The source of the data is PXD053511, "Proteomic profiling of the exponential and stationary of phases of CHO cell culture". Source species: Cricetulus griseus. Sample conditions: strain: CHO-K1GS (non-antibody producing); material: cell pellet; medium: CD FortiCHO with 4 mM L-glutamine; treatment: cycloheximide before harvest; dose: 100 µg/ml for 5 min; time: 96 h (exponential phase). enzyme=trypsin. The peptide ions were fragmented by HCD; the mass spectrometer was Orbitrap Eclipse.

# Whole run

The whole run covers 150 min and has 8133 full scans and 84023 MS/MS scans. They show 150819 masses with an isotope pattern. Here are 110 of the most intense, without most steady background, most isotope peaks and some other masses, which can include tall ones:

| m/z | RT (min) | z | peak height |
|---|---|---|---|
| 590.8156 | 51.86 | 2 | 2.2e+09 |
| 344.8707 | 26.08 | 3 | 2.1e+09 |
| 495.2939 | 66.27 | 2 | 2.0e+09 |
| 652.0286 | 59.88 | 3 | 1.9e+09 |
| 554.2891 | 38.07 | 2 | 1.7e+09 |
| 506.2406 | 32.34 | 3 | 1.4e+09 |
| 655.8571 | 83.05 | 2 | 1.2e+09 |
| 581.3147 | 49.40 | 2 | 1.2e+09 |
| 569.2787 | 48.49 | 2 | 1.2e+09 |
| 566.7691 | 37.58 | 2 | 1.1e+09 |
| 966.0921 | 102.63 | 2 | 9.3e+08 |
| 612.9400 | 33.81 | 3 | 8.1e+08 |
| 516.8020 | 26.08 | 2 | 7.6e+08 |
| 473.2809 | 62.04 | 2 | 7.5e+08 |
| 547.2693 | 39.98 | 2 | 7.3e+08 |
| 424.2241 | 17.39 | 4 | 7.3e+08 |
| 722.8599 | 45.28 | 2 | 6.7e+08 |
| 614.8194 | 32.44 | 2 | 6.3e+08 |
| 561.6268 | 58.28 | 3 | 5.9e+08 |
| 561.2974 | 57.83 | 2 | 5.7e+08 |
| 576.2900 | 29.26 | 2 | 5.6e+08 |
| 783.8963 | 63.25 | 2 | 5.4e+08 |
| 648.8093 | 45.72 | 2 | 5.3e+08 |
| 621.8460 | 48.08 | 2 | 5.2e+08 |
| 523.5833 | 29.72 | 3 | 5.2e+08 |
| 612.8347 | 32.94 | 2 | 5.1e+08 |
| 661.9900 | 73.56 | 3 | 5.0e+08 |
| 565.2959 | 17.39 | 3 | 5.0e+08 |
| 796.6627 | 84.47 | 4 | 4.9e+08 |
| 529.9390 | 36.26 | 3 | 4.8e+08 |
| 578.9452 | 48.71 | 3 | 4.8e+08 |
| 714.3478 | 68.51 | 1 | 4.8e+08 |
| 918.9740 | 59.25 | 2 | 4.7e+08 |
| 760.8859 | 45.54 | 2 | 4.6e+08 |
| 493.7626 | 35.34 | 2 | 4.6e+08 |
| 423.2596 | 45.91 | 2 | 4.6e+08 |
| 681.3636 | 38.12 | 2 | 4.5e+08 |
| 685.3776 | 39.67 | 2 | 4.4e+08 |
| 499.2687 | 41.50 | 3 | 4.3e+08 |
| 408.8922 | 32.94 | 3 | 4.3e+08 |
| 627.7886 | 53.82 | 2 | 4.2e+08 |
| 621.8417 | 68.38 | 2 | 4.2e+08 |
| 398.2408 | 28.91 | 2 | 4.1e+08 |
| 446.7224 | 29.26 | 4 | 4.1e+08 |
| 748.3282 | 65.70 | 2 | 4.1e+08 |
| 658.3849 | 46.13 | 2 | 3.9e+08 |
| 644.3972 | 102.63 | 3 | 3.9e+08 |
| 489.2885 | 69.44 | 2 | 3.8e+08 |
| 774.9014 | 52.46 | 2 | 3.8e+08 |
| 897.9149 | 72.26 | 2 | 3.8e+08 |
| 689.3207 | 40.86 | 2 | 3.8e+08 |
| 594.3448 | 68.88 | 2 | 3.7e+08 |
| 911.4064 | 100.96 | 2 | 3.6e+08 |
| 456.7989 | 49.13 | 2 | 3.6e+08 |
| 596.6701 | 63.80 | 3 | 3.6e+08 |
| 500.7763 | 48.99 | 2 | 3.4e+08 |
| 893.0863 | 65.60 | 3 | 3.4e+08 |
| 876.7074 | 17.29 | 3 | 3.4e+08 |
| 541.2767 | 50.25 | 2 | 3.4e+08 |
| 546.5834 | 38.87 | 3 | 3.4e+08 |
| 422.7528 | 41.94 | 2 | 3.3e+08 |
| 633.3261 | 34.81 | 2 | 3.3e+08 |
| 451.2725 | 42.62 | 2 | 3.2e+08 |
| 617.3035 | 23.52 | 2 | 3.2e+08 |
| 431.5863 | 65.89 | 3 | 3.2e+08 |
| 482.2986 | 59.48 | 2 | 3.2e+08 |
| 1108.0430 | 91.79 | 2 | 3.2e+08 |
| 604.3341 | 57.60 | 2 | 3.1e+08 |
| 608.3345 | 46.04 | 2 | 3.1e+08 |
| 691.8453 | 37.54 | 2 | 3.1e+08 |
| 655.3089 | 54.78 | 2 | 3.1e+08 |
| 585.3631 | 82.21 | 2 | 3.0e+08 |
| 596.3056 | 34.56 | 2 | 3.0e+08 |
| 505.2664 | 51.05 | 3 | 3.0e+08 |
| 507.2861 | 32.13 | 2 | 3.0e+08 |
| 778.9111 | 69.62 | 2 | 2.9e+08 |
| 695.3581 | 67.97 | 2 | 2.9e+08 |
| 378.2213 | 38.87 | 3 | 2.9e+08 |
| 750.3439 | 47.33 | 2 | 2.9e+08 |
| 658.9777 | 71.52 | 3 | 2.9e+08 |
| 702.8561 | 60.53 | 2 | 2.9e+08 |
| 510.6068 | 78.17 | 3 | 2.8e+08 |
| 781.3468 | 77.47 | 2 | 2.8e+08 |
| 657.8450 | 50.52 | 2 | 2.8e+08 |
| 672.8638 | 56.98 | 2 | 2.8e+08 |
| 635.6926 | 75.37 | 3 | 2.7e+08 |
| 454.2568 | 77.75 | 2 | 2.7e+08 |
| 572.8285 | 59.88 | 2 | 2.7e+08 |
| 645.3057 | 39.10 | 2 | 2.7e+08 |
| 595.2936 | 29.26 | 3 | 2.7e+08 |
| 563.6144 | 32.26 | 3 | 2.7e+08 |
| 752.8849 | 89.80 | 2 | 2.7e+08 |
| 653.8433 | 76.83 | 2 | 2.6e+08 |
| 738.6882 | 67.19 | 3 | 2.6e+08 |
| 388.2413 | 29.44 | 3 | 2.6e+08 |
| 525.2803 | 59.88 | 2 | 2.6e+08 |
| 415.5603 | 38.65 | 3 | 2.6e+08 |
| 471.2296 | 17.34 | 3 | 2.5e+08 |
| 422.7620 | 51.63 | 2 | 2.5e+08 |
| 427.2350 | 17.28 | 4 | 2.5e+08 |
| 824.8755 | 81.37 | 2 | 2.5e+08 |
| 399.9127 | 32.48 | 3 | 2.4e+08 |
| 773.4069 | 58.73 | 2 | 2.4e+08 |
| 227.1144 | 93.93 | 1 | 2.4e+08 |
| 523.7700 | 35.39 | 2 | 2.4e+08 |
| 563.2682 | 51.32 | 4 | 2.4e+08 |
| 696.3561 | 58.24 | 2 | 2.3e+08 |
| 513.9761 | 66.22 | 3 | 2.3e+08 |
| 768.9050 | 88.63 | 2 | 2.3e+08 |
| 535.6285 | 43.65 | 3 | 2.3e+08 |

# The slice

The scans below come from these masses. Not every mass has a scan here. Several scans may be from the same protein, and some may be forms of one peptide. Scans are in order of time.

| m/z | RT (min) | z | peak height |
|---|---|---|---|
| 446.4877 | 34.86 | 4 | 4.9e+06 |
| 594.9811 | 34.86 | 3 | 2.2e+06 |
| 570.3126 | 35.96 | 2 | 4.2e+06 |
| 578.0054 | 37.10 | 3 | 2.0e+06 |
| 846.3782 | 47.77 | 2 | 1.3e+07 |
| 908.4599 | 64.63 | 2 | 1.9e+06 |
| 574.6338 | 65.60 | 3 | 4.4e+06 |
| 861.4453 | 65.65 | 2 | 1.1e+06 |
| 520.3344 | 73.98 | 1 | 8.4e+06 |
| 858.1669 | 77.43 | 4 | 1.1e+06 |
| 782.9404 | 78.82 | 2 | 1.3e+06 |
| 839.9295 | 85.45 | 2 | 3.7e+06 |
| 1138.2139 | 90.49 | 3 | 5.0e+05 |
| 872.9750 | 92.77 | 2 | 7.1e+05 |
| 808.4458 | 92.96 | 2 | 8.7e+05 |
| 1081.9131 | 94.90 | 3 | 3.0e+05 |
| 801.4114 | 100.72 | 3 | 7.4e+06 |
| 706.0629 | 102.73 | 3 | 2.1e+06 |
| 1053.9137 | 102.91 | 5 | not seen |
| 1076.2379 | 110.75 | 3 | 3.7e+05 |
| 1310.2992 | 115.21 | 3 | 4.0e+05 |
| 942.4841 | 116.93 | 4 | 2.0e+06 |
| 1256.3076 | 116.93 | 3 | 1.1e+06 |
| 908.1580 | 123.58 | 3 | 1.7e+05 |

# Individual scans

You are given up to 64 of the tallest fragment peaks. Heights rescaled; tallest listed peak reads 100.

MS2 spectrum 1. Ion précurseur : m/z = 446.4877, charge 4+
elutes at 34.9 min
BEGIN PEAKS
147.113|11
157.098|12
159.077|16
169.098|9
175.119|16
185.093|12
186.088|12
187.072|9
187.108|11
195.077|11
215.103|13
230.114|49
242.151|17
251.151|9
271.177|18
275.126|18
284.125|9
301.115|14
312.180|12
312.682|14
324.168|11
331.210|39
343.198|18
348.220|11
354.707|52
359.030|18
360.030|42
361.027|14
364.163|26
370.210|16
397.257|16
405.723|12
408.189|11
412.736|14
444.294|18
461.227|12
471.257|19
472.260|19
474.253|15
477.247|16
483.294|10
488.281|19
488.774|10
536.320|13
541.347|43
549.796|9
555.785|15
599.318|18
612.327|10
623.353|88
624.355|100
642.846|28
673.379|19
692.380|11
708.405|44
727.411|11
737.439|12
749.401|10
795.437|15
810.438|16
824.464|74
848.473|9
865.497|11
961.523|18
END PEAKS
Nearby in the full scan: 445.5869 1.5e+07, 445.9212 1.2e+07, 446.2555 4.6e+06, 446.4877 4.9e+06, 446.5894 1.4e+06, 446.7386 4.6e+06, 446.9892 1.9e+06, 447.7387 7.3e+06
Candidate peptides: {"VDANVSVHHPGEPLGVR": 0.99}
Peak annotations:
* 824.464 = y8
* 541.347 = y5
* 331.210 = y3
* 642.846 = y12 2+
* 472.260 = y9-H2O 2+
* 444.294 = y4
* 961.523 = y9
* 271.177 = y5 2+
* 175.119 = y1
* 301.115 = int DAN
* 412.736 = y8 2+
* 215.103 = b2
* 461.227 = int SVHH
* 692.380 = y13 2+
* 324.168 = int SVH
* 187.108 = a2
* 727.411 = y7
* 749.401 = y14 2+
* 549.796 = y10 2+
* 284.125 = int PGE
Apparently also in the isolation window: TQIQQLPEHIK, charge 3, m/z 445.59; its peaks: y1 147.113, b2 230.114, b3 343.198, y3 397.257, b4 471.257, b5 599.318, y5 623.353

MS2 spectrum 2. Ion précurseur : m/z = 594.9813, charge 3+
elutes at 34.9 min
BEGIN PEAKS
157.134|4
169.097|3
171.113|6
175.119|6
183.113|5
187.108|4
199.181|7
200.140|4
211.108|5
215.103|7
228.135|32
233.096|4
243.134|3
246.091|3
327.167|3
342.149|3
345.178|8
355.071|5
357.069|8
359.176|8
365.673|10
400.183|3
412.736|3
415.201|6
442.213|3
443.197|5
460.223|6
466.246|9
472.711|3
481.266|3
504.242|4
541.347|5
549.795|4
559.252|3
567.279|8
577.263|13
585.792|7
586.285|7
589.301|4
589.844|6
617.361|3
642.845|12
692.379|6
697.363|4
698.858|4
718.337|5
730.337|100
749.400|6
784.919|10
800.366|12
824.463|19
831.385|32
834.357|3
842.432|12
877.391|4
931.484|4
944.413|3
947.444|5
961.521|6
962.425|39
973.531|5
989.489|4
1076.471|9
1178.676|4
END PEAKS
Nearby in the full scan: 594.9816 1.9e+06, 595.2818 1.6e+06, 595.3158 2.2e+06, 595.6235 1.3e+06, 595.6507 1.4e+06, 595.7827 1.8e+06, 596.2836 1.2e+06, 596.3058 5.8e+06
Same neutral mass as scan 1, at another charge and at about the same time. The peaks in common include scan 1's y5, y8, y8 2+, y9, y10 2+, y12 2+, y13 2+ and y14 2+.
Candidate peptides: {"VDANVSVHHPGEPLGVR": 0.99}
Peak annotations:
* 824.463 = y8
* 642.845 = y12 2+
* 842.432 = y16 2+
* 784.919 = y15 2+
* 215.103 = b2
* 586.285 = b6
* 749.400 = y14 2+
* 175.119 = y1
* 961.521 = y9
* 692.379 = y13 2+
* 541.347 = y5
* 589.301 = p-NH3 3+
* 187.108 = a2
* 549.795 = y10 2+
* 412.736 = y8 2+
* 400.183 = b4
* 481.266 = y9 2+
Apparently also in the isolation window: LNMTPEEAER, charge 2, m/z 595.28; its peaks: b2 228.135, b3 359.176, b4 460.223, y4 504.242, y6 730.337, y7 831.385, y8 962.425, y9 1076.471

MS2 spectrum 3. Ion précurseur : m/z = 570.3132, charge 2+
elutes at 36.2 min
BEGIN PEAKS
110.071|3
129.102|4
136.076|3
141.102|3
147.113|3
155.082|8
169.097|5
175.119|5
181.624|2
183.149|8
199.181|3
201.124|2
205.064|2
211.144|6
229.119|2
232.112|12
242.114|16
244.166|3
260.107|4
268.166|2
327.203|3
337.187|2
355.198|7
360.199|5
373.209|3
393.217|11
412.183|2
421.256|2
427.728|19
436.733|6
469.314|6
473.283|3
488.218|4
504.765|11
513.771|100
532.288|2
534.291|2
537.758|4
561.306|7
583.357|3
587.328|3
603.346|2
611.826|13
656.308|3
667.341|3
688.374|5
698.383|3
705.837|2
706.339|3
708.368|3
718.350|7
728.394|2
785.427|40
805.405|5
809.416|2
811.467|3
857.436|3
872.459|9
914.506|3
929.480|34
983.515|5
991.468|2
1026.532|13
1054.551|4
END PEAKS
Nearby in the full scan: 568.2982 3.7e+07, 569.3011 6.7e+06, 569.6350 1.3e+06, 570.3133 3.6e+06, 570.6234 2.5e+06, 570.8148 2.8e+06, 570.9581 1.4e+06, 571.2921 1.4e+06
Candidate peptides: {"IPGSPTNLANR": 0.99}
Peak annotations:
* 513.771 = y10 2+
* 785.427 = y7
* 929.480 = y9
* 427.728 = y8-H2O 2+
* 242.114 = int PGS
* 1026.532 = y10
* 504.765 = y10-H2O 2+
* 393.217 = y7 2+
* 872.459 = y8
* 155.082 = int PG
* 183.149 = a2
* 355.198 = b4
* 561.306 = p-H2O 2+
* 211.144 = b2
* 436.733 = y8 2+
* 175.119 = y1
* 688.374 = y6
* 360.199 = y3
* 667.341 = b7
* 327.203 = a4
* 587.328 = y5
* 473.283 = y4
* 337.187 = b4-H2O
* 268.166 = b3

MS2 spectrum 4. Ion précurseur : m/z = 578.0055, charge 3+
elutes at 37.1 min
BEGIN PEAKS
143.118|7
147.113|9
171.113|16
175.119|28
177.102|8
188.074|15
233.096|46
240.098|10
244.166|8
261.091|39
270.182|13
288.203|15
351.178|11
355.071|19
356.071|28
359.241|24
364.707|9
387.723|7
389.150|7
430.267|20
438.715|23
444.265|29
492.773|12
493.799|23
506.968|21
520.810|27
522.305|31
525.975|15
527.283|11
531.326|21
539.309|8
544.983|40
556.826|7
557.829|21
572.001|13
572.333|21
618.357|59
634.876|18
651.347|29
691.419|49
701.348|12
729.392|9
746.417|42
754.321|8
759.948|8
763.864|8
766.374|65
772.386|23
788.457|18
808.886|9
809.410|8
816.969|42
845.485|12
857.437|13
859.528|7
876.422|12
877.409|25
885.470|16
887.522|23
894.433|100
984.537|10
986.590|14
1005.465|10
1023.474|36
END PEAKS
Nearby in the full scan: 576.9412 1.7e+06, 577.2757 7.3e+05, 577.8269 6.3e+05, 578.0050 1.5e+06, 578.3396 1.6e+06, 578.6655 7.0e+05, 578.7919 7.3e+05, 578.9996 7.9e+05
Candidate peptides: {"VGGHLRPGIVQSGSVIR": 0.99}
Peak annotations:
* 618.357 = y6
* 691.419 = y13 2+
* 816.969 = y16 2+
* 746.417 = y7
* 544.983 = y16 3+
* 444.265 = b9 2+
* 175.119 = y1
* 493.799 = b10 2+
* 887.522 = b9
* 557.829 = b11 2+
* 572.333 = p-NH3 3+
* 506.968 = y14 3+
* 531.326 = y5
* 634.876 = y12 2+
* 788.457 = y15 2+
* 288.203 = y2
* 525.975 = y15 3+
* 986.590 = b10
* 270.182 = int GIV
* 572.001 = p-H2O 3+
* 845.485 = y8
* 351.178 = b4
* 729.392 = y7-NH3
* 364.707 = y7-H2O 2+
* 759.948 = y14 2+
* 556.826 = y11 2+
* 387.723 = b8 2+
* 859.528 = a9
Apparently also in the isolation window: MEQDEYALR, charge 2, m/z 577.76; its peaks: b2 261.091, y3 359.241, b3 389.150, y4 522.305, y5 651.347, y6 766.374, y7 894.433, y8 1023.474

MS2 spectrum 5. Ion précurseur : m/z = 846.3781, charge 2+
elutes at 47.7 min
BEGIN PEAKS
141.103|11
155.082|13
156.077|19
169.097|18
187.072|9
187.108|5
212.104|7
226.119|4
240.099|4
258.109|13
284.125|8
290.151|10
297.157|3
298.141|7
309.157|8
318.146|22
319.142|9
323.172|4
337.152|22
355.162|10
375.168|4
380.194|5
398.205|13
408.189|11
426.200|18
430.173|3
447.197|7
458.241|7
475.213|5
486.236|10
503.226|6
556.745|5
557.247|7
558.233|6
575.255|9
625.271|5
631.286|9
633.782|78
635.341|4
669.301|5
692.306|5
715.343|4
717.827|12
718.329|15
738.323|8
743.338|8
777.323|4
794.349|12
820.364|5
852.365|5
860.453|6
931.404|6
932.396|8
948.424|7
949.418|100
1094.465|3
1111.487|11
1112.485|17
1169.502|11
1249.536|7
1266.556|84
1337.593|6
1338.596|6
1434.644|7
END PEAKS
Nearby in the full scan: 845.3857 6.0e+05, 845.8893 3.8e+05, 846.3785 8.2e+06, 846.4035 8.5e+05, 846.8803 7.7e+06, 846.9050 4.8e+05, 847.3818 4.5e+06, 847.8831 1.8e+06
Candidate peptides: {"EGAPAPGYPNYQQYH": 0.99}
Peak annotations:
* 949.418 = y7
* 1266.556 = y10
* 633.782 = y10 2+
* 318.146 = int PGY
* 337.152 = b4-H2O
* 156.077 = y1
* 169.097 = int AP
* 426.200 = b5
* 1112.485 = y8
* 718.329 = y12 2+ isotope
* 398.205 = a5
* 155.082 = int PG
* 258.109 = b3
* 717.827 = y12 2+
* 794.349 = int PNYQQY
* 1169.502 = y9
* 408.189 = b5-H2O
* 141.103 = int AP-CO
* 486.236 = int PAPGY
* 355.162 = b4
* 575.255 = y4
* 187.072 = b2
* 631.286 = int PNYQQ
* 319.142 = y2
* 743.338 = b8
* 738.323 = y5
* 932.396 = y7-NH3
* 212.104 = int PN
* 1249.536 = y10-NH3
* 1434.644 = y12
* 557.247 = y4-H2O
* 447.197 = y3
* 503.226 = int PNYQ
* 1338.596 = y11 isotope
* 1337.593 = y11
* 558.233 = y4-NH3
* 669.301 = y11 2+
* 692.306 = int PGYPNY
* 475.213 = y7 2+
* 556.745 = y8 2+
* 852.365 = y6
* 625.271 = y10-NH3 2+
* 323.172 = int PAPG
* 240.099 = b3-H2O
* 375.168 = int YPN
* 715.343 = a8
* 226.119 = int GAP
* 430.173 = y3-NH3
* 297.157 = int GAPA

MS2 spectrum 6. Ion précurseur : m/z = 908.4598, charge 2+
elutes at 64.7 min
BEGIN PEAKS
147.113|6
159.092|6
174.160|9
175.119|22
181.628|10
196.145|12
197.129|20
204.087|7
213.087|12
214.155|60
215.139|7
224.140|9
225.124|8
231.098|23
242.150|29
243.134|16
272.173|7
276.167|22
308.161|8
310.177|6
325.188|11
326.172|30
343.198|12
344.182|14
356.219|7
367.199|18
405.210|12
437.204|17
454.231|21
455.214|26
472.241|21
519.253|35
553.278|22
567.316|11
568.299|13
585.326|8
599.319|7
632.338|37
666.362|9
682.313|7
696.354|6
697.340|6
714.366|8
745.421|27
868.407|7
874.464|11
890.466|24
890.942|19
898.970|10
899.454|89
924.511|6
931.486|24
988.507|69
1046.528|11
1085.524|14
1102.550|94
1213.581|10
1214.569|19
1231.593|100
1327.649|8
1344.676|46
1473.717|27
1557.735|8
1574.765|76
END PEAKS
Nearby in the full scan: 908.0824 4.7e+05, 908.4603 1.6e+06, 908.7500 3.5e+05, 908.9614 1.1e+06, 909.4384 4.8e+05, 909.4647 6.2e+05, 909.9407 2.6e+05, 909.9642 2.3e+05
Candidate peptides: {"QITELENGGEILNETR": 0.99}
Peak annotations:
* 1231.593 = y11
* 1102.550 = y10
* 899.454 = p-H2O 2+
* 1574.765 = y14
* 988.507 = y9
* 214.155 = a2
* 1344.676 = y12
* 632.338 = y5
* 519.253 = y4
* 326.172 = b3-NH3
* 242.150 = b2
* 1473.717 = y13
* 745.421 = y6
* 455.214 = b4-NH3
* 931.486 = y8
* 231.098 = int TE
* 175.119 = y1
* 276.167 = y2
* 454.231 = b4-H2O
* 472.241 = b4
* 197.129 = int IT-H2O
* 1214.569 = y11-NH3
* 243.134 = int EL
* 1085.524 = y10-NH3
* 344.182 = int ITE
* 568.299 = b5-NH3
* 213.087 = int TE-H2O
* 405.210 = y3
* 343.198 = b3
* 325.188 = b3-H2O
* 874.464 = y7
* 567.316 = b5-H2O
* 1213.581 = y11-H2O
* 224.140 = b2-H2O
* 1557.735 = y14-NH3
* 585.326 = b5
* 1327.649 = y12-NH3
* 225.124 = b2-NH3
* 714.366 = b6
* 215.139 = int IT
* 356.219 = int EIL
* 868.407 = b8-NH3
* 697.340 = b6-NH3
* 696.354 = b6-H2O

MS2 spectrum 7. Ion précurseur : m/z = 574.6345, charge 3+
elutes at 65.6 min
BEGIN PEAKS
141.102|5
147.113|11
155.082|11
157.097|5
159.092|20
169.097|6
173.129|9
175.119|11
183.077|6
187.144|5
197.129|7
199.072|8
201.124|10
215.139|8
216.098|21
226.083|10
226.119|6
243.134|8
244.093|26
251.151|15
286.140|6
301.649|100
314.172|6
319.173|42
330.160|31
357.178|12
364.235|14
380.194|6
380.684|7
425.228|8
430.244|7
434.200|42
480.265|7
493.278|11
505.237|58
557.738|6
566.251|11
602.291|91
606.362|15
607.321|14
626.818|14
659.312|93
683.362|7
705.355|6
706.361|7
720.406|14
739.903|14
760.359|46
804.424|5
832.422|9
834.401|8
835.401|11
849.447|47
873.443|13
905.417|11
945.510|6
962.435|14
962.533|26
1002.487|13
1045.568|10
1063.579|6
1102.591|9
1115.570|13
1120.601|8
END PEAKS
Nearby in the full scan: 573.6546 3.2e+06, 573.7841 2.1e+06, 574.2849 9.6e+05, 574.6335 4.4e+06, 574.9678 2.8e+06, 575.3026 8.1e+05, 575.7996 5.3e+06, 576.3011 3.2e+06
Candidate peptides: {"NELLHLELTGPADSGR": 0.99}
Peak annotations:
* 301.649 = y6 2+
* 659.312 = y7
* 602.291 = y6
* 505.237 = y5
* 849.447 = b7
* 760.359 = y8
* 319.173 = y3
* 434.200 = y4
* 330.160 = y7 2+
* 962.533 = b8
* 244.093 = b2
* 216.098 = a2
* 251.151 = int LH
* 607.321 = b5
* 720.406 = b6
* 626.818 = y12 2+
* 364.235 = int LLH
* 739.903 = y14 2+
* 1115.570 = y11
* 873.443 = y9
* 1002.487 = y10
* 357.178 = b3
* 155.082 = int GP
* 493.278 = int ELLH
* 175.119 = y1
* 226.083 = b2-H2O
* 1045.568 = b9-H2O
* 1102.591 = b10-H2O
* 832.422 = b7-NH3
* 1120.601 = b10
* 215.139 = int LT
* 243.134 = int EL
* 425.228 = b7 2+
* 380.684 = y8 2+
* 197.129 = int LT-H2O
* 683.362 = y13 2+
* 226.119 = int GPA
* 1063.579 = b9
* 169.097 = int PA
* 380.194 = int HLE
* 945.510 = b8-NH3
* 804.424 = y15 2+
* 187.144 = int LT-CO
* 141.102 = int PA-CO

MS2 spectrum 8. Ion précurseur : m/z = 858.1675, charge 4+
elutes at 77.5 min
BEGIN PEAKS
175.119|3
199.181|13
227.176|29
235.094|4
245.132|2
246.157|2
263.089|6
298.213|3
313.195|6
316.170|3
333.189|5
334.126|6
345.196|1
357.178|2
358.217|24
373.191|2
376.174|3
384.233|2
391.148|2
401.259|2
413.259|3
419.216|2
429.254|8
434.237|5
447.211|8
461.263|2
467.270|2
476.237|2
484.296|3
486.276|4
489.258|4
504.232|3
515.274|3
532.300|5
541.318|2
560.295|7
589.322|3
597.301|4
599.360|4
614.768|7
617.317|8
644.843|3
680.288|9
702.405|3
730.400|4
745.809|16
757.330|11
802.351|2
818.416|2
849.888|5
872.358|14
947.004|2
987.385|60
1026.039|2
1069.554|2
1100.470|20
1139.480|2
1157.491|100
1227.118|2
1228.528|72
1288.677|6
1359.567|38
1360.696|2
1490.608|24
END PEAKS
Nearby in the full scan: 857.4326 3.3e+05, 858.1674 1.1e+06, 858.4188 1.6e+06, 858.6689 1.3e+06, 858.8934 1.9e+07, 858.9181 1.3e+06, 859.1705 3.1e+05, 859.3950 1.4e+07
Candidate peptides: {"C[Carbamidomethyl]EEGVTVTTPSMSGTGSYLALPALTNTHHELR": 0.60}
Peak annotations:
* 1288.677 = y11
* 644.843 = y11 2+
* 175.119 = y1
* 1227.118 = y23 2+
* 818.416 = y23 3+
* 1026.039 = y19 2+
* 1069.554 = y20 2+
* 947.004 = y17 2+
Apparently also in the isolation window: LLMMAGIDDC[Carbamidomethyl]YTSAR, charge 2, m/z 858.89; its peaks: b2 227.176, y2 246.157, y3 333.189, b3 358.217, y4 434.237, b4 489.258, b5 560.295, y5 597.301, b6 617.317, b7 730.400, y6 757.330, y7 872.358, y8 987.385, y9 1100.470, y10 1157.491, y11 1228.528, y12 1359.567, y13 1490.608

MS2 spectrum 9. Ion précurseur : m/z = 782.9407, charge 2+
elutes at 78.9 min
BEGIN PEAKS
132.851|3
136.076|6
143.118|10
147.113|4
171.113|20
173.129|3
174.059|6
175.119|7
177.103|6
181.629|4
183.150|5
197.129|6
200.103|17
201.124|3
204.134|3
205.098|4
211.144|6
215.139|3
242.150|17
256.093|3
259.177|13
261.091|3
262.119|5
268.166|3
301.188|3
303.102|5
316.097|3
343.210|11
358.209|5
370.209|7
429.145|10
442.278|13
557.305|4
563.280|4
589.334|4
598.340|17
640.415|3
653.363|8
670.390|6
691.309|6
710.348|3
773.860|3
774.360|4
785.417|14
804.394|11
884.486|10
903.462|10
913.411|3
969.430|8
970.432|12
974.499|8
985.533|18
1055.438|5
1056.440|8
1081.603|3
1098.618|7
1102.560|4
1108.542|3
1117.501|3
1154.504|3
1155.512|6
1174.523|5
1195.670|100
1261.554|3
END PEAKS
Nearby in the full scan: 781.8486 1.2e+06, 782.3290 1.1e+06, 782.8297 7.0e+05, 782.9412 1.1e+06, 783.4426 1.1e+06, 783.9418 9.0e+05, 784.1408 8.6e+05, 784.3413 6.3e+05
Candidate peptides: {"GLAQPLTVDLDVPAR": 0.99}
Peak annotations:
* 1195.670 = y11
* 171.113 = b2
* 985.533 = y9
* 200.103 = int AQ
* 242.150 = b3
* 598.340 = y11 2+
* 785.417 = y7
* 442.278 = y4
* 343.210 = y3
* 884.486 = y8
* 143.118 = a2
* 653.363 = y6-NH3
* 370.209 = b4
* 175.119 = y1
* 1098.618 = y10
* 670.390 = y6
* 197.129 = int VP
* 211.144 = int PL
* 183.150 = int PL-CO
* 589.334 = y11-H2O 2+
* 557.305 = y5
* 215.139 = int LT
* 268.166 = int VPA
* 201.124 = int TV
* 173.129 = int TV-CO

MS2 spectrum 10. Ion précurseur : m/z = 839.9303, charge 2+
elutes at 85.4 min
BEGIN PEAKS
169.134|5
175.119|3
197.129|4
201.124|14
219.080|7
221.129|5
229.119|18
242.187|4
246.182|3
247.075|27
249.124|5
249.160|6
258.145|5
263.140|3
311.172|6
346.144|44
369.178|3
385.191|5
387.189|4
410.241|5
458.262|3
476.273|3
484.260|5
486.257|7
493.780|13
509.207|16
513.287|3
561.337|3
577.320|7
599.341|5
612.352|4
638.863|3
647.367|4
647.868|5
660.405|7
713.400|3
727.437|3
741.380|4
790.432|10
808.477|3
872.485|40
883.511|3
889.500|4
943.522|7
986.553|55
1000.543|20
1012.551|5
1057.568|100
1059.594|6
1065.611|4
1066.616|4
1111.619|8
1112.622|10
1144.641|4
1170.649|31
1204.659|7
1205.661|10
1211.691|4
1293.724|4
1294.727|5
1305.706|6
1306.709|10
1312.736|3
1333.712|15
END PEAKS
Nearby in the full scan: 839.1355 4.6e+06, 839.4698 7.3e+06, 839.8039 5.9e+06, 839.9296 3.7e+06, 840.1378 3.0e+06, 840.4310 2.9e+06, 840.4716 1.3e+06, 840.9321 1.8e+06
Candidate peptides: {"DMVYIGGAPDVATLTR": 0.99}
Peak annotations:
* 1057.568 = y11
* 346.144 = b3
* 872.485 = y8
* 1170.649 = y12
* 247.075 = b2
* 1000.543 = y10
* 509.207 = b4
* 1333.712 = y13
* 577.320 = y12-NH3 2+
* 660.405 = y6
* 943.522 = y9
* 219.080 = a2
* 561.337 = y5
* 175.119 = y1
* 263.140 = int VY
Apparently also in the isolation window: VETGVLKPGMVVTFAPVNVTTEVK, charge 3, m/z 839.14; its peaks: b2 229.119, y2 246.182, b4 387.189, y4 476.273, b5 486.257, b6 599.341, b7 727.437, y7 790.432, y8 889.500, y9 986.553, b10 1012.551, b11 1111.619, y11 1204.659, y12 1305.706

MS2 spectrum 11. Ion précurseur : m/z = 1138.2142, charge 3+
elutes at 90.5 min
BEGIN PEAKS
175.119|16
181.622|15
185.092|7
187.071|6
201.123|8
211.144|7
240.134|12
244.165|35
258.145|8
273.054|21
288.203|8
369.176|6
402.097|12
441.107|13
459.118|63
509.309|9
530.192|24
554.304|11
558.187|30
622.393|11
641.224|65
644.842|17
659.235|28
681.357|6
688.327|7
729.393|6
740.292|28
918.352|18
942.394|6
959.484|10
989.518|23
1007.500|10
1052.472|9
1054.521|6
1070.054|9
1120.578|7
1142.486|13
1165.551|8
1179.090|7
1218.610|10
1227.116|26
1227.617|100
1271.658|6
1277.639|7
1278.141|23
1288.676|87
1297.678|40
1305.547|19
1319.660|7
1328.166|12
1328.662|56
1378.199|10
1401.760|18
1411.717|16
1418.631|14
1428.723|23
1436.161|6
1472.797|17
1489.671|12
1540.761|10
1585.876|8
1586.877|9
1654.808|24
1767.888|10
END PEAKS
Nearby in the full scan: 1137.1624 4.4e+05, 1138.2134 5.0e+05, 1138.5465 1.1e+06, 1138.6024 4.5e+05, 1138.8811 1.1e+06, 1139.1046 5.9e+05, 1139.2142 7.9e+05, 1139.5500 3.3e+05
Candidate peptides: {"C[Pyro-carbamidomethyl]EEGVTVTTPSMSGTGSYLALPALTNTHHELR": 0.75}
Peak annotations:
* 1288.676 = y11
* 641.224 = b6-H2O
* 459.118 = b4
* 558.187 = b5
* 659.235 = b6
* 740.292 = b7-H2O
* 1227.116 = y23 2+
* 530.192 = a5
* 273.054 = b2
* 1401.760 = y12
* 644.842 = y11 2+
* 1472.797 = y13
* 175.119 = y1
* 441.107 = b4-H2O
* 240.134 = int GVT-H2O
* 1328.166 = y25 2+
* 402.097 = b3
* 554.304 = y4
* 1007.500 = y8
* 1218.610 = y23-NH3 2+
* 1586.877 = y14 isotope
* 201.123 = int VT
* 1585.876 = y14
* 288.203 = y2
* 258.145 = int GVT
* 1120.578 = y9
* 1319.660 = y25-NH3 2+
* 1277.639 = y24 2+
* 211.144 = int LP
* 185.092 = int PS
* 187.071 = int EG
* 1271.658 = y11-NH3
* 942.394 = b9-H2O

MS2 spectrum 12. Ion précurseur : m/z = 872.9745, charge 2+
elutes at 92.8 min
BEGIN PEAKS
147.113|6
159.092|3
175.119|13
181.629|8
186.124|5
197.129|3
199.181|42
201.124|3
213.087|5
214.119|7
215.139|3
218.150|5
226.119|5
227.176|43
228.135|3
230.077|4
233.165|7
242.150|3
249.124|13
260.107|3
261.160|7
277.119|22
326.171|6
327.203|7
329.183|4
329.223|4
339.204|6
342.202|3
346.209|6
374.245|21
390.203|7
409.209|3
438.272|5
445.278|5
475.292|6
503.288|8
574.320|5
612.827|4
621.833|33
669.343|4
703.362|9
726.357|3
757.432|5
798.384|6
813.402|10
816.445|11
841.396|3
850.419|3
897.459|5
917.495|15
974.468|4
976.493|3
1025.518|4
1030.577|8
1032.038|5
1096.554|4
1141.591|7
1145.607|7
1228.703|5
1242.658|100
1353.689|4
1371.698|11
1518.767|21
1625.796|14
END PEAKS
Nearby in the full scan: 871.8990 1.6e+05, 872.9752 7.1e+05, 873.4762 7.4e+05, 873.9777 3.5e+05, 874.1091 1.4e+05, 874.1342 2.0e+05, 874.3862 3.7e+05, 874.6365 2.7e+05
Candidate peptides: {"LIFEPDLTLEEVQAK": 0.99}
Peak annotations:
* 1242.658 = y11
* 227.176 = b2
* 199.181 = a2
* 621.833 = y11 2+
* 277.119 = int FE
* 374.245 = b3
* 1518.767 = y13
* 917.495 = y8
* 249.124 = int FE-CO
* 816.445 = y7
* 1371.698 = y12
* 703.362 = y6
* 1030.577 = y9
* 503.288 = b4
* 1145.607 = y10
* 261.160 = int IF
* 390.203 = int IFE
* 233.165 = int IF-CO
* 147.113 = y1
* 326.171 = int PDL
* 475.292 = a4
* 346.209 = y3
* 574.320 = y5
* 218.150 = y2
* 445.278 = y4
* 213.087 = int PD
* 669.343 = int PDLTLE
* 1353.689 = y12-H2O
* 612.827 = y11-H2O 2+
* 329.183 = y3-NH3
* 197.129 = int LT-H2O
* 201.124 = y2-NH3
* 215.139 = int LT
* 228.135 = int VQ

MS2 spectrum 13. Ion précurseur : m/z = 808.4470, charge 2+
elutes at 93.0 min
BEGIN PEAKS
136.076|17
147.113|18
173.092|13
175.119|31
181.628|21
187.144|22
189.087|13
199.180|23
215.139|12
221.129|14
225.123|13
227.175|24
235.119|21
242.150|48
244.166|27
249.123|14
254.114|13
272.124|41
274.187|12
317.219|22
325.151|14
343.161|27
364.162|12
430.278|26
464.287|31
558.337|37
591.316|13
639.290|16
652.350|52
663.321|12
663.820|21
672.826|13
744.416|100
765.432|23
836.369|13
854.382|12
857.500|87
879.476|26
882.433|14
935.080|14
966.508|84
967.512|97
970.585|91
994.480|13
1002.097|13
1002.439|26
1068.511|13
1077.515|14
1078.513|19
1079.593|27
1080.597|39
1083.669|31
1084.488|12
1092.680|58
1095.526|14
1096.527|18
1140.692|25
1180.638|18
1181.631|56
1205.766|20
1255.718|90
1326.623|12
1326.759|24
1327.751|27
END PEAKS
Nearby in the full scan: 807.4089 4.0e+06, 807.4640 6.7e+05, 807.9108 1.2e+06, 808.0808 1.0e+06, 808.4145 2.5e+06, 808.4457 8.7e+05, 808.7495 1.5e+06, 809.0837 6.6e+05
Candidate peptides: {"TSTAN[Deamidated]GLLLWQGVVR": 0.99}
Peak annotations:
* 744.416 = y6
* 970.585 = y8
* 1255.718 = y11
* 857.500 = y7
* 272.124 = b3-H2O
* 558.337 = y5
* 1083.669 = y9
* 175.119 = y1
* 1327.751 = y12 isotope
* 343.161 = b4-H2O
* 430.278 = y4
* 1140.692 = y10
* 1326.759 = y12
* 189.087 = b2
* 274.187 = y2

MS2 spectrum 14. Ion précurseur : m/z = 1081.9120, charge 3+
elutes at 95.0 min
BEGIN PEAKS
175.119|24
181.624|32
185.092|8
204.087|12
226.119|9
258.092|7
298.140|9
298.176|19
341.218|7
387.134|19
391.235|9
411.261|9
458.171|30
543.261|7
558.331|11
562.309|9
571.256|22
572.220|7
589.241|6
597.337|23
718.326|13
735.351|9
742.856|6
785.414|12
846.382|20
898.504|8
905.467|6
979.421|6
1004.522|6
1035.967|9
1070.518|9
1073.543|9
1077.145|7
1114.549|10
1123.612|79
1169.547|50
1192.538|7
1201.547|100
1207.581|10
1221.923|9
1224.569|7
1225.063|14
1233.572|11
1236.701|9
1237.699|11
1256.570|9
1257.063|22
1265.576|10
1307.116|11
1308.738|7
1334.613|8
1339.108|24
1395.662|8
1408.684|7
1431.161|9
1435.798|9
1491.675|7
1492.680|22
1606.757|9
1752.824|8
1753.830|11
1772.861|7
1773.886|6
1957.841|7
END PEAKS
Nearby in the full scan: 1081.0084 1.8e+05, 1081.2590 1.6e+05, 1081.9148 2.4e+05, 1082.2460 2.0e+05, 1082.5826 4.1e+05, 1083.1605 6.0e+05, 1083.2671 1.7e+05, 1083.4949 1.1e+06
Candidate peptides: {"C[Carbamidomethyl]AATNAAGTTQSHVLLLVQALPQISTPPEVR": 0.90}
Peak annotations:
* 1123.612 = y10
* 175.119 = y1
* 597.337 = y5
* 785.414 = y7
* 1237.699 = y11 isotope
* 1236.701 = y11
* 562.309 = y10 2+
* 1435.798 = y13
* 898.504 = y8
* 572.220 = b6-NH3
* 341.218 = int LVQ
* 589.241 = b6
* 1004.522 = b20 2+

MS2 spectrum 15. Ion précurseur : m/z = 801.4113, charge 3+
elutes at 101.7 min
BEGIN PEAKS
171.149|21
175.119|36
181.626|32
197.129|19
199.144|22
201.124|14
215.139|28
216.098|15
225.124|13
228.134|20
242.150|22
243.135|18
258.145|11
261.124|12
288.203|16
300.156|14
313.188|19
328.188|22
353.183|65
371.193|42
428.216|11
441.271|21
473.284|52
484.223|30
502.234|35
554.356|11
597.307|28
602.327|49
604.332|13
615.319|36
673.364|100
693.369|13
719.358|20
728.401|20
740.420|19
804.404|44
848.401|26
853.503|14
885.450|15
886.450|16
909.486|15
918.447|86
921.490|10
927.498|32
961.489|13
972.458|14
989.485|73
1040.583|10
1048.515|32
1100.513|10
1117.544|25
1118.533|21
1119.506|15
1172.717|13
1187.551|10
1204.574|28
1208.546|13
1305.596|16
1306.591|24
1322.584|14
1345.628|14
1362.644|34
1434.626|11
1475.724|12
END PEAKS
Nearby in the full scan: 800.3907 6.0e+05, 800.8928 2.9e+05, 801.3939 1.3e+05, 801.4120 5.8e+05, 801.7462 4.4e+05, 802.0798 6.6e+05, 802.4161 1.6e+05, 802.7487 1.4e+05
Candidate peptides: {"ELQMILQALGTSQANMAEGQLR": 0.99}
Peak annotations:
* 673.364 = y6
* 918.447 = y8
* 989.485 = y9
* 353.183 = b3-H2O
* 473.284 = y4
* 602.327 = y5
* 804.404 = y7
* 371.193 = b3
* 615.319 = b5
* 175.119 = y1
* 502.234 = b4
* 1362.644 = y13
* 927.498 = b8
* 484.223 = b4-H2O
* 597.307 = b5-H2O
* 1204.574 = y11
* 215.139 = a2
* 1117.544 = y10
* 242.150 = int LQ
* 728.401 = b6
* 313.188 = int LQA
* 243.135 = b2
* 288.203 = y2
* 909.486 = b8-H2O
* 885.450 = y17-H2O 2+
* 216.098 = int SQ
* 1345.628 = y13-NH3
* 972.458 = y9-NH3
* 225.124 = b2-H2O
* 1475.724 = y14
* 428.216 = int EGQL
* 1187.551 = y11-NH3
* 1040.583 = b9
* 1100.513 = y10-NH3

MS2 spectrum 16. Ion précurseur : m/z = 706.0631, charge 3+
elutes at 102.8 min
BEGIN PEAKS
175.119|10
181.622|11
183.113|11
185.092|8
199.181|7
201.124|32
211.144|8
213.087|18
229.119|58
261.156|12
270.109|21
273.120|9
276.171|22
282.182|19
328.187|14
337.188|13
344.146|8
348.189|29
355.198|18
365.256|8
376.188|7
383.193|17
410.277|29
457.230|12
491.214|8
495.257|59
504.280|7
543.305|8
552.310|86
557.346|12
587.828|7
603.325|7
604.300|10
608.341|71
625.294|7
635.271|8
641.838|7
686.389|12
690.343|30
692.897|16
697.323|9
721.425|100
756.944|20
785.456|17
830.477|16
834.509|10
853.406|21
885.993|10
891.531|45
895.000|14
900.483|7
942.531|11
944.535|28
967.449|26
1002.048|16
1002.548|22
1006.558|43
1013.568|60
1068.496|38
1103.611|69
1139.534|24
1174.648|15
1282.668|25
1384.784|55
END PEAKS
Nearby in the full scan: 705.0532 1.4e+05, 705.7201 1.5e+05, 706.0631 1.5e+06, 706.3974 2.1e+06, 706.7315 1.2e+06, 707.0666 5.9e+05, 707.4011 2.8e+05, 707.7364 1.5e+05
Candidate peptides: {"LDVEFKPLAPDGILLFSGGK": 0.99}
Peak annotations:
* 721.425 = y7
* 552.310 = y11 2+
* 608.341 = y6
* 1103.611 = y11
* 1013.568 = b9
* 495.257 = y5
* 229.119 = b2
* 1384.784 = y14
* 891.531 = y9
* 1006.558 = y10
* 201.124 = a2
* 410.277 = int KPLA
* 348.189 = y4
* 944.535 = y18 2+
* 1282.668 = b12
* 276.171 = int FK
* 1002.548 = y19 2+ isotope
* 270.109 = int PDG
* 756.944 = y15 2+
* 282.182 = int PLA
* 213.087 = int PD
* 383.193 = int PDGI
* 830.477 = y16 2+
* 1002.048 = y19 2+
* 692.897 = y14 2+
* 1174.648 = y12
* 328.187 = b3
* 895.000 = y17 2+
* 261.156 = y3
* 457.230 = b4
* 942.531 = b8
* 885.993 = y17-H2O 2+
* 604.300 = b5
* 834.509 = y8
* 491.214 = int DVEF
* 344.146 = int DVE
* 211.144 = int PL
* 543.305 = y11-H2O 2+
* 185.092 = int PD-CO
* 504.280 = int VEFK
* 641.838 = b12 2+
* 376.188 = int VEF
* 587.828 = y12 2+

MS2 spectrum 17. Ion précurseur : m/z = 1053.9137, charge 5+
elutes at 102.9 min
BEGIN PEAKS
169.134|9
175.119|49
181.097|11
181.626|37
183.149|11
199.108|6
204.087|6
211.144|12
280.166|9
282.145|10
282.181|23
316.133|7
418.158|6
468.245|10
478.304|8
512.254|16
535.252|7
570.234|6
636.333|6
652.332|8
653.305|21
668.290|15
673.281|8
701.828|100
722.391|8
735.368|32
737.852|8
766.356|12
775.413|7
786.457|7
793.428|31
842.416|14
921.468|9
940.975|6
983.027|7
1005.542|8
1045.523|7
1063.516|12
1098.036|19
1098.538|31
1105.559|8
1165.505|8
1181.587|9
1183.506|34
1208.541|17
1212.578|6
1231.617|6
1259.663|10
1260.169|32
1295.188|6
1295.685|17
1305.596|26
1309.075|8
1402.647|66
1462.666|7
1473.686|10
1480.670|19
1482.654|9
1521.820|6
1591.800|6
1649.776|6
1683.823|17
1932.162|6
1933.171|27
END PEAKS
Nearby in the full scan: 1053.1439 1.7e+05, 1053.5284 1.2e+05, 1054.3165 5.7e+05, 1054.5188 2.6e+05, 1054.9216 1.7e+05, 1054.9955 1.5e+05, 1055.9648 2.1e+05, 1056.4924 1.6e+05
Candidate peptides: no reliable match

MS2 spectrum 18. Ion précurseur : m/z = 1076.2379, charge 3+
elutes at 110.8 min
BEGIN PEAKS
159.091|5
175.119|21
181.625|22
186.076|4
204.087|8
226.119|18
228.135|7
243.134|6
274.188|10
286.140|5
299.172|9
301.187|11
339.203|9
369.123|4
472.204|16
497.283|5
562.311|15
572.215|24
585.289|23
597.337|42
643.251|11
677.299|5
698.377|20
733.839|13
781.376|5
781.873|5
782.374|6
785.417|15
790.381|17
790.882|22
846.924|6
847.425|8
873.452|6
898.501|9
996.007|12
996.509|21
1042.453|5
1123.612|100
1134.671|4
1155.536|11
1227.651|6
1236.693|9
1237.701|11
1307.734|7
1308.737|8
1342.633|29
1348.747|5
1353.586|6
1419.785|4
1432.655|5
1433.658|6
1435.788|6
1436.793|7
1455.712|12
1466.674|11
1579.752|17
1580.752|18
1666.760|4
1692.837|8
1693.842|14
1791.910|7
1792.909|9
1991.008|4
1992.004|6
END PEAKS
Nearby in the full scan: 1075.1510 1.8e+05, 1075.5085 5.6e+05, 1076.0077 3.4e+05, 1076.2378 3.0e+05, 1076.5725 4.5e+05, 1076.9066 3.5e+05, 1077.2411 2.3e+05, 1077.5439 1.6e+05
Relative to scan 14, the neutral mass is about 17.02 Da lighter. The peaks in common include scan 14's y1, y5, y7, y8, y10, y10 2+, y11 and y13. Moved by the same mass, divided by the ion's charge: scan 14's b6 to 572.215, b20 2+ to 996.007.
Candidate peptides: {"C[Pyro-carbamidomethyl]AATNAAGTTQSHVLLLVQALPQISTPPEVR": 0.70}
Peak annotations:
* 1123.612 = y10
* 597.337 = y5
* 572.215 = b6
* 790.882 = b16 2+ isotope
* 996.509 = b20 2+ isotope
* 175.119 = y1
* 1580.752 = b16 isotope
* 226.119 = int PQ
* 790.381 = b16 2+
* 1579.752 = b16
* 785.417 = y7
* 562.311 = y10 2+
* 1693.842 = b17 isotope
* 733.839 = b15 2+
* 996.007 = b20 2+
* 1466.674 = b15
* 1237.701 = y11 isotope
* 643.251 = b7
* 274.188 = y2
* 299.172 = y5 2+
* 898.501 = y8
* 1792.909 = b18 isotope
* 1236.693 = y11
* 339.203 = int LPQ
* 1692.837 = b17
* 1308.737 = y12 isotope
* 847.425 = b17 2+ isotope
* 1436.793 = y13 isotope
* 1307.734 = y12
* 228.135 = int VQ
* 1791.910 = b18
* 782.374 = b16-NH3 2+ isotope
* 1353.586 = b14
* 1435.788 = y13
* 846.924 = b17 2+
* 1992.004 = b20 isotope
* 781.873 = b16-NH3 2+
* 286.140 = int STP
* 781.376 = b16-H2O 2+
* 677.299 = b14 2+
* 369.123 = b4-H2O
* 1991.008 = b20

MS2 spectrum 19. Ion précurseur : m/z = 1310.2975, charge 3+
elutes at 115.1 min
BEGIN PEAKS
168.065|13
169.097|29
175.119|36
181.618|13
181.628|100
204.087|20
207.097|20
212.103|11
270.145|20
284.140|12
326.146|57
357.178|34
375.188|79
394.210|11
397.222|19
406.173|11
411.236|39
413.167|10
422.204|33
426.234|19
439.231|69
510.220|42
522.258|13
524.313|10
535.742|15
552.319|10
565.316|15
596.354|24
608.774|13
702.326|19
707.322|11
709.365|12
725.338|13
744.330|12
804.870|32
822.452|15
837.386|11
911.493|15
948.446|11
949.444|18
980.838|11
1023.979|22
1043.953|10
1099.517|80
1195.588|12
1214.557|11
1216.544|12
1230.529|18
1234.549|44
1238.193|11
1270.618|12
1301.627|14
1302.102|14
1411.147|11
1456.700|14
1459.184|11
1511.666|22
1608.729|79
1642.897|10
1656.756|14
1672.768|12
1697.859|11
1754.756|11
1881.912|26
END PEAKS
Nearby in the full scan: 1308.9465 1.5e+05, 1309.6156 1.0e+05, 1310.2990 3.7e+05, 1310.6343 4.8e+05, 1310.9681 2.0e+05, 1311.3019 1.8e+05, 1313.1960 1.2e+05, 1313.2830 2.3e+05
Candidate peptides: {"SGLPAPWLSLSGDDSGDLLPGGNLPPEADPHGANTFPATS with an M+1 precursor": 0.90}
Peak annotations:
* 1099.517 = y11
* 375.188 = y4
* 1608.729 = y16
* 439.231 = int PGGNL
* 326.146 = int PGGN
* 510.220 = int PPEAD
* 357.178 = y4-H2O
* 804.870 = y16 2+
* 1881.912 = b19
* 1023.979 = y21 2+
* 1511.666 = y15
* 207.097 = y2
* 270.145 = int PAT
* 397.222 = int PWL
* 426.234 = b5
* 565.316 = int PAPWL
* 822.452 = b8
* 522.258 = y5
* 709.365 = b7
* 1214.557 = y12
* 212.103 = int PGG
* 413.167 = int PEAD

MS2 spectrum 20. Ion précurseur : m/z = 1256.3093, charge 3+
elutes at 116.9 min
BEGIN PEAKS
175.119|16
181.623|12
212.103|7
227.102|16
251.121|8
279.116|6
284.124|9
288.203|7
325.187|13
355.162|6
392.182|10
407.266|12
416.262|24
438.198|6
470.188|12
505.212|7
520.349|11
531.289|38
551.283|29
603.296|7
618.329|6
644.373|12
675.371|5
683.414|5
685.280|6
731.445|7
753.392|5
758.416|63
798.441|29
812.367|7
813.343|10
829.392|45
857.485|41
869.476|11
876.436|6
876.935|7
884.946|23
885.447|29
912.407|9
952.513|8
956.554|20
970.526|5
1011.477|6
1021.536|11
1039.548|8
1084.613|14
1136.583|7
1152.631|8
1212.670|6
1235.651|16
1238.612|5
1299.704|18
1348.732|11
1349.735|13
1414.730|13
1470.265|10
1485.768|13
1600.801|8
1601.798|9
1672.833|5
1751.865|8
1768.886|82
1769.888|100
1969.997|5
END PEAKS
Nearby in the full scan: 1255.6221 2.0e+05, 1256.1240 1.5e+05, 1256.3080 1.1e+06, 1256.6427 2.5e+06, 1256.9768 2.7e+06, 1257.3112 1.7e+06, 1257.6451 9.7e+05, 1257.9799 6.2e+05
Candidate peptides: {"FMPEPNLPPLVLYDATSLPADADSQQVVNIDQLR": 0.99}
Peak annotations:
* 1769.888 = y16 isotope
* 1768.886 = y16
* 758.416 = y6
* 829.392 = b7
* 857.485 = y7
* 531.289 = y4
* 551.283 = int PEPNL
* 885.447 = y16 2+ isotope
* 416.262 = y3
* 884.946 = y16 2+
* 956.554 = y8
* 1299.704 = y11
* 227.102 = int PE
* 1235.651 = b11
* 175.119 = y1
* 1084.613 = y9
* 325.187 = int PNL
* 1349.735 = b12 isotope
* 1414.730 = y12
* 1485.768 = y13
* 644.373 = y5
* 407.266 = int PPLV
* 470.188 = int PADAD
* 520.349 = int PPLVL
* 1348.732 = b12
* 392.182 = int LYD
* 284.124 = int PAD
* 1601.798 = y14 isotope
* 251.121 = a2
* 1751.865 = y16-NH3
* 1600.801 = y14
* 876.935 = y16-NH3 2+ isotope
* 812.367 = b7-NH3
* 505.212 = b4
* 1136.583 = b10
* 212.103 = int PN
* 288.203 = y2
* 438.198 = int PEPN
* 1212.670 = y10
* 876.436 = y16-NH3 2+
* 355.162 = int PADA
* 279.116 = b2
* 683.414 = int PPLVLY

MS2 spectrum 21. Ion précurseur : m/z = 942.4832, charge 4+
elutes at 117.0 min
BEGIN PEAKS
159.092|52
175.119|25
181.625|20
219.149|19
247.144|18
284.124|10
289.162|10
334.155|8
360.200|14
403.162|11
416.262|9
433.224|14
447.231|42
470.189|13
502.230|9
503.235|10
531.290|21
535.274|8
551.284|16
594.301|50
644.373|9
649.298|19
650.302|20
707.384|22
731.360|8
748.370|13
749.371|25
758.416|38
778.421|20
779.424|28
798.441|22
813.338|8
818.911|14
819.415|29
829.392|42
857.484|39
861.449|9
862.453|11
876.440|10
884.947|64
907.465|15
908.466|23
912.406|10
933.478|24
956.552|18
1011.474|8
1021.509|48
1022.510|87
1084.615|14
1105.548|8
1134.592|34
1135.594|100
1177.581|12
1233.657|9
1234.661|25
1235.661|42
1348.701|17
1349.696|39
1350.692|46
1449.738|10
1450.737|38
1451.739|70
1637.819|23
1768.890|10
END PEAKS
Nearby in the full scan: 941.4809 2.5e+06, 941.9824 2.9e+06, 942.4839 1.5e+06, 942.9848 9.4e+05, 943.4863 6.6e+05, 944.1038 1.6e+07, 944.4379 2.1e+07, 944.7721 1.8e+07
The same neutral mass as scan 20, at another charge and at about the same time. The peaks in common include that scan's y4, y5, y6, y7, y8, y9, y16 and y16 2+.
Candidate peptides: {"FMPEPNLPPLVLYDATSLPADADSQQVVNIDQLR": 0.90}
Peak annotations:
* 884.947 = y16 2+
* 1235.661 = b11
* 829.392 = b7
* 857.484 = y7
* 758.416 = y6
* 175.119 = y1
* 531.290 = y4
* 956.552 = y8
* 551.284 = int PEPNL
* 1084.615 = y9
* 470.189 = int PADAD
* 876.440 = y16-NH3 2+
* 284.124 = int PAD
* 1768.890 = y16
* 644.373 = y5
* 416.262 = y3
Apparently also in the isolation window: VFWTDVINEAIFSANR, charge 2, m/z 941.48; its peaks: b2 247.144, y2 289.162, y3 360.200, b3 433.224, y4 447.231, y5 594.301, b5 649.298, y6 707.384, b6 748.370, y7 778.421, b7 861.449, y8 907.465, y9 1021.509, y10 1134.592, y11 1233.657, y13 1449.738

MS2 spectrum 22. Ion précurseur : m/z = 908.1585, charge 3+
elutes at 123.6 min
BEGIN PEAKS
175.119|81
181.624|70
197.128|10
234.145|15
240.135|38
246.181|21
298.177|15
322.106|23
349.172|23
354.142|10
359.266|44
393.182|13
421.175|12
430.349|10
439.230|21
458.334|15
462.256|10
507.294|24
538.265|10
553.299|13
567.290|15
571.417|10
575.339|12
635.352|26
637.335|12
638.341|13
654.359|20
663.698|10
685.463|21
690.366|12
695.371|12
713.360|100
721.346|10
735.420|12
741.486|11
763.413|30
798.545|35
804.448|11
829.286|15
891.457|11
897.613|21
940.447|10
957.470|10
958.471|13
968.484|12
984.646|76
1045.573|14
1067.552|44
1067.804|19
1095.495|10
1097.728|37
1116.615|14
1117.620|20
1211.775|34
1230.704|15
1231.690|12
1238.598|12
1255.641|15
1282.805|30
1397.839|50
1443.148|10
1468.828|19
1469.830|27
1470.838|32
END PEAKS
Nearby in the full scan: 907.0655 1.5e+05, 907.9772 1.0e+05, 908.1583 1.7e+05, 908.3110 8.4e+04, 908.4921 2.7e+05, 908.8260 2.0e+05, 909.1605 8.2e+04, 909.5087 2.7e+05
Candidate peptides: {"QQNLAVSESPVTPAALAELLDLLDSK": 0.90}
Peak annotations:
* 1470.838 = y14 2nd isotope
* 1469.830 = y14 isotope
* 349.172 = y3
* 654.359 = b6
* 1468.828 = y14
* 234.145 = y2
* 1116.615 = y10
* 1045.573 = y9
* 575.339 = y5
* 690.366 = y6
* 637.335 = b6-NH3
* 462.256 = y4
* 957.470 = b9
* 538.265 = b5-NH3
* 354.142 = b3-NH3

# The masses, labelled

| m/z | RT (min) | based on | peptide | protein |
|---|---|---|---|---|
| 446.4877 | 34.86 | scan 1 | VDANVSVHHPGEPLGVR | Gatb |
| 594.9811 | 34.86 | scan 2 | VDANVSVHHPGEPLGVR | Gatb |
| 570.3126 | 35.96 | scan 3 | IPGSPTNLANR | Hspg2 |
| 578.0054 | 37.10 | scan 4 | VGGHLRPGIVQSGSVIR | Hspg2 |
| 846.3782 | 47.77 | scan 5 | EGAPAPGYPNYQQYH | Timm17b |
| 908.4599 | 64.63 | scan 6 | QITELENGGEILNETR | Gatb |
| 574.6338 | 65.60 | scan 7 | NELLHLELTGPADSGR | Hspg2 |
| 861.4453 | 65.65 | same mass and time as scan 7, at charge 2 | NELLHLELTGPADSGR | Hspg2 |
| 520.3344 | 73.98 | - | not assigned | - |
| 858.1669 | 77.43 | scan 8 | C[Carbamidomethyl]EEGVTVTTPSMSGTGSYLALPALTNTHHELR (uncertain) | Hspg2, if the peptide is right |
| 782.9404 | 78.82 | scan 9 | GLAQPLTVDLDVPAR | Fcgrt |
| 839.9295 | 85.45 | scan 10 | DMVYIGGAPDVATLTR | Hspg2 |
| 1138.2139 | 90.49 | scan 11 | C[Pyro-carbamidomethyl]EEGVTVTTPSMSGTGSYLALPALTNTHHELR (uncertain) | Hspg2, if the peptide is right |
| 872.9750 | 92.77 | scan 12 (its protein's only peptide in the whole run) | LIFEPDLTLEEVQAK | B4GALT4 (rests on one peptide) |
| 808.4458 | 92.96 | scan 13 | TSTAN[Deamidated]GLLLWQGVVR | Hspg2 |
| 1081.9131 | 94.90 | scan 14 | C[Carbamidomethyl]AATNAAGTTQSHVLLLVQALPQISTPPEVR | Hspg2 |
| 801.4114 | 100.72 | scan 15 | ELQMILQALGTSQANMAEGQLR | Gatb |
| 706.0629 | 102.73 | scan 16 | LDVEFKPLAPDGILLFSGGK | Hspg2 |
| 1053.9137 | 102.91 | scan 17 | not assigned | - |
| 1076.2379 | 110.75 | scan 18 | C[Pyro-carbamidomethyl]AATNAAGTTQSHVLLLVQALPQISTPPEVR (uncertain) | Hspg2, if the peptide is right |
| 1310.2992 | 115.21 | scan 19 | SGLPAPWLSLSGDDSGDLLPGGNLPPEADPHGANTFPATS with an M+1 precursor | Fcgrt |
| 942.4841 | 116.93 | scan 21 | FMPEPNLPPLVLYDATSLPADADSQQVVNIDQLR | Gatb |
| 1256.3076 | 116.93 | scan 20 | FMPEPNLPPLVLYDATSLPADADSQQVVNIDQLR | Gatb |
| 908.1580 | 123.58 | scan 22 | QQNLAVSESPVTPAALAELLDLLDSK | Gatb |

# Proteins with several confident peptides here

- Scans 1, 2, 6, 15, 20, 21 and 22: 5 peptides of Glutamyl-tRNA(Gln) amidotransferase subunit B, mitochondrial (Gatb, G3ID32). These scans cover residues 238-276, 299-314, 337-370 and 436-461 of its 557 residues.
- Scans 3, 4, 7, 10, 13, 14 and 16: 7 peptides of Basement membrane-specific heparan sulfate proteoglycan core protein (Hspg2, A0A8C2N3A8). These scans cover residues 3345-3360, 3523-3539, 3553-3583, 3707-3717, 3951-3970, 4234-4248 and 4327-4342 of its 4388 residues. Scans 8, 11 and 18 may belong here too.
- Scans 9 and 19: 2 peptides of IgG receptor FcRn large subunit p51 (Fcgrt, A0A9J7GYF4). These scans cover residues 313-327 and 358-397 of its 397 residues.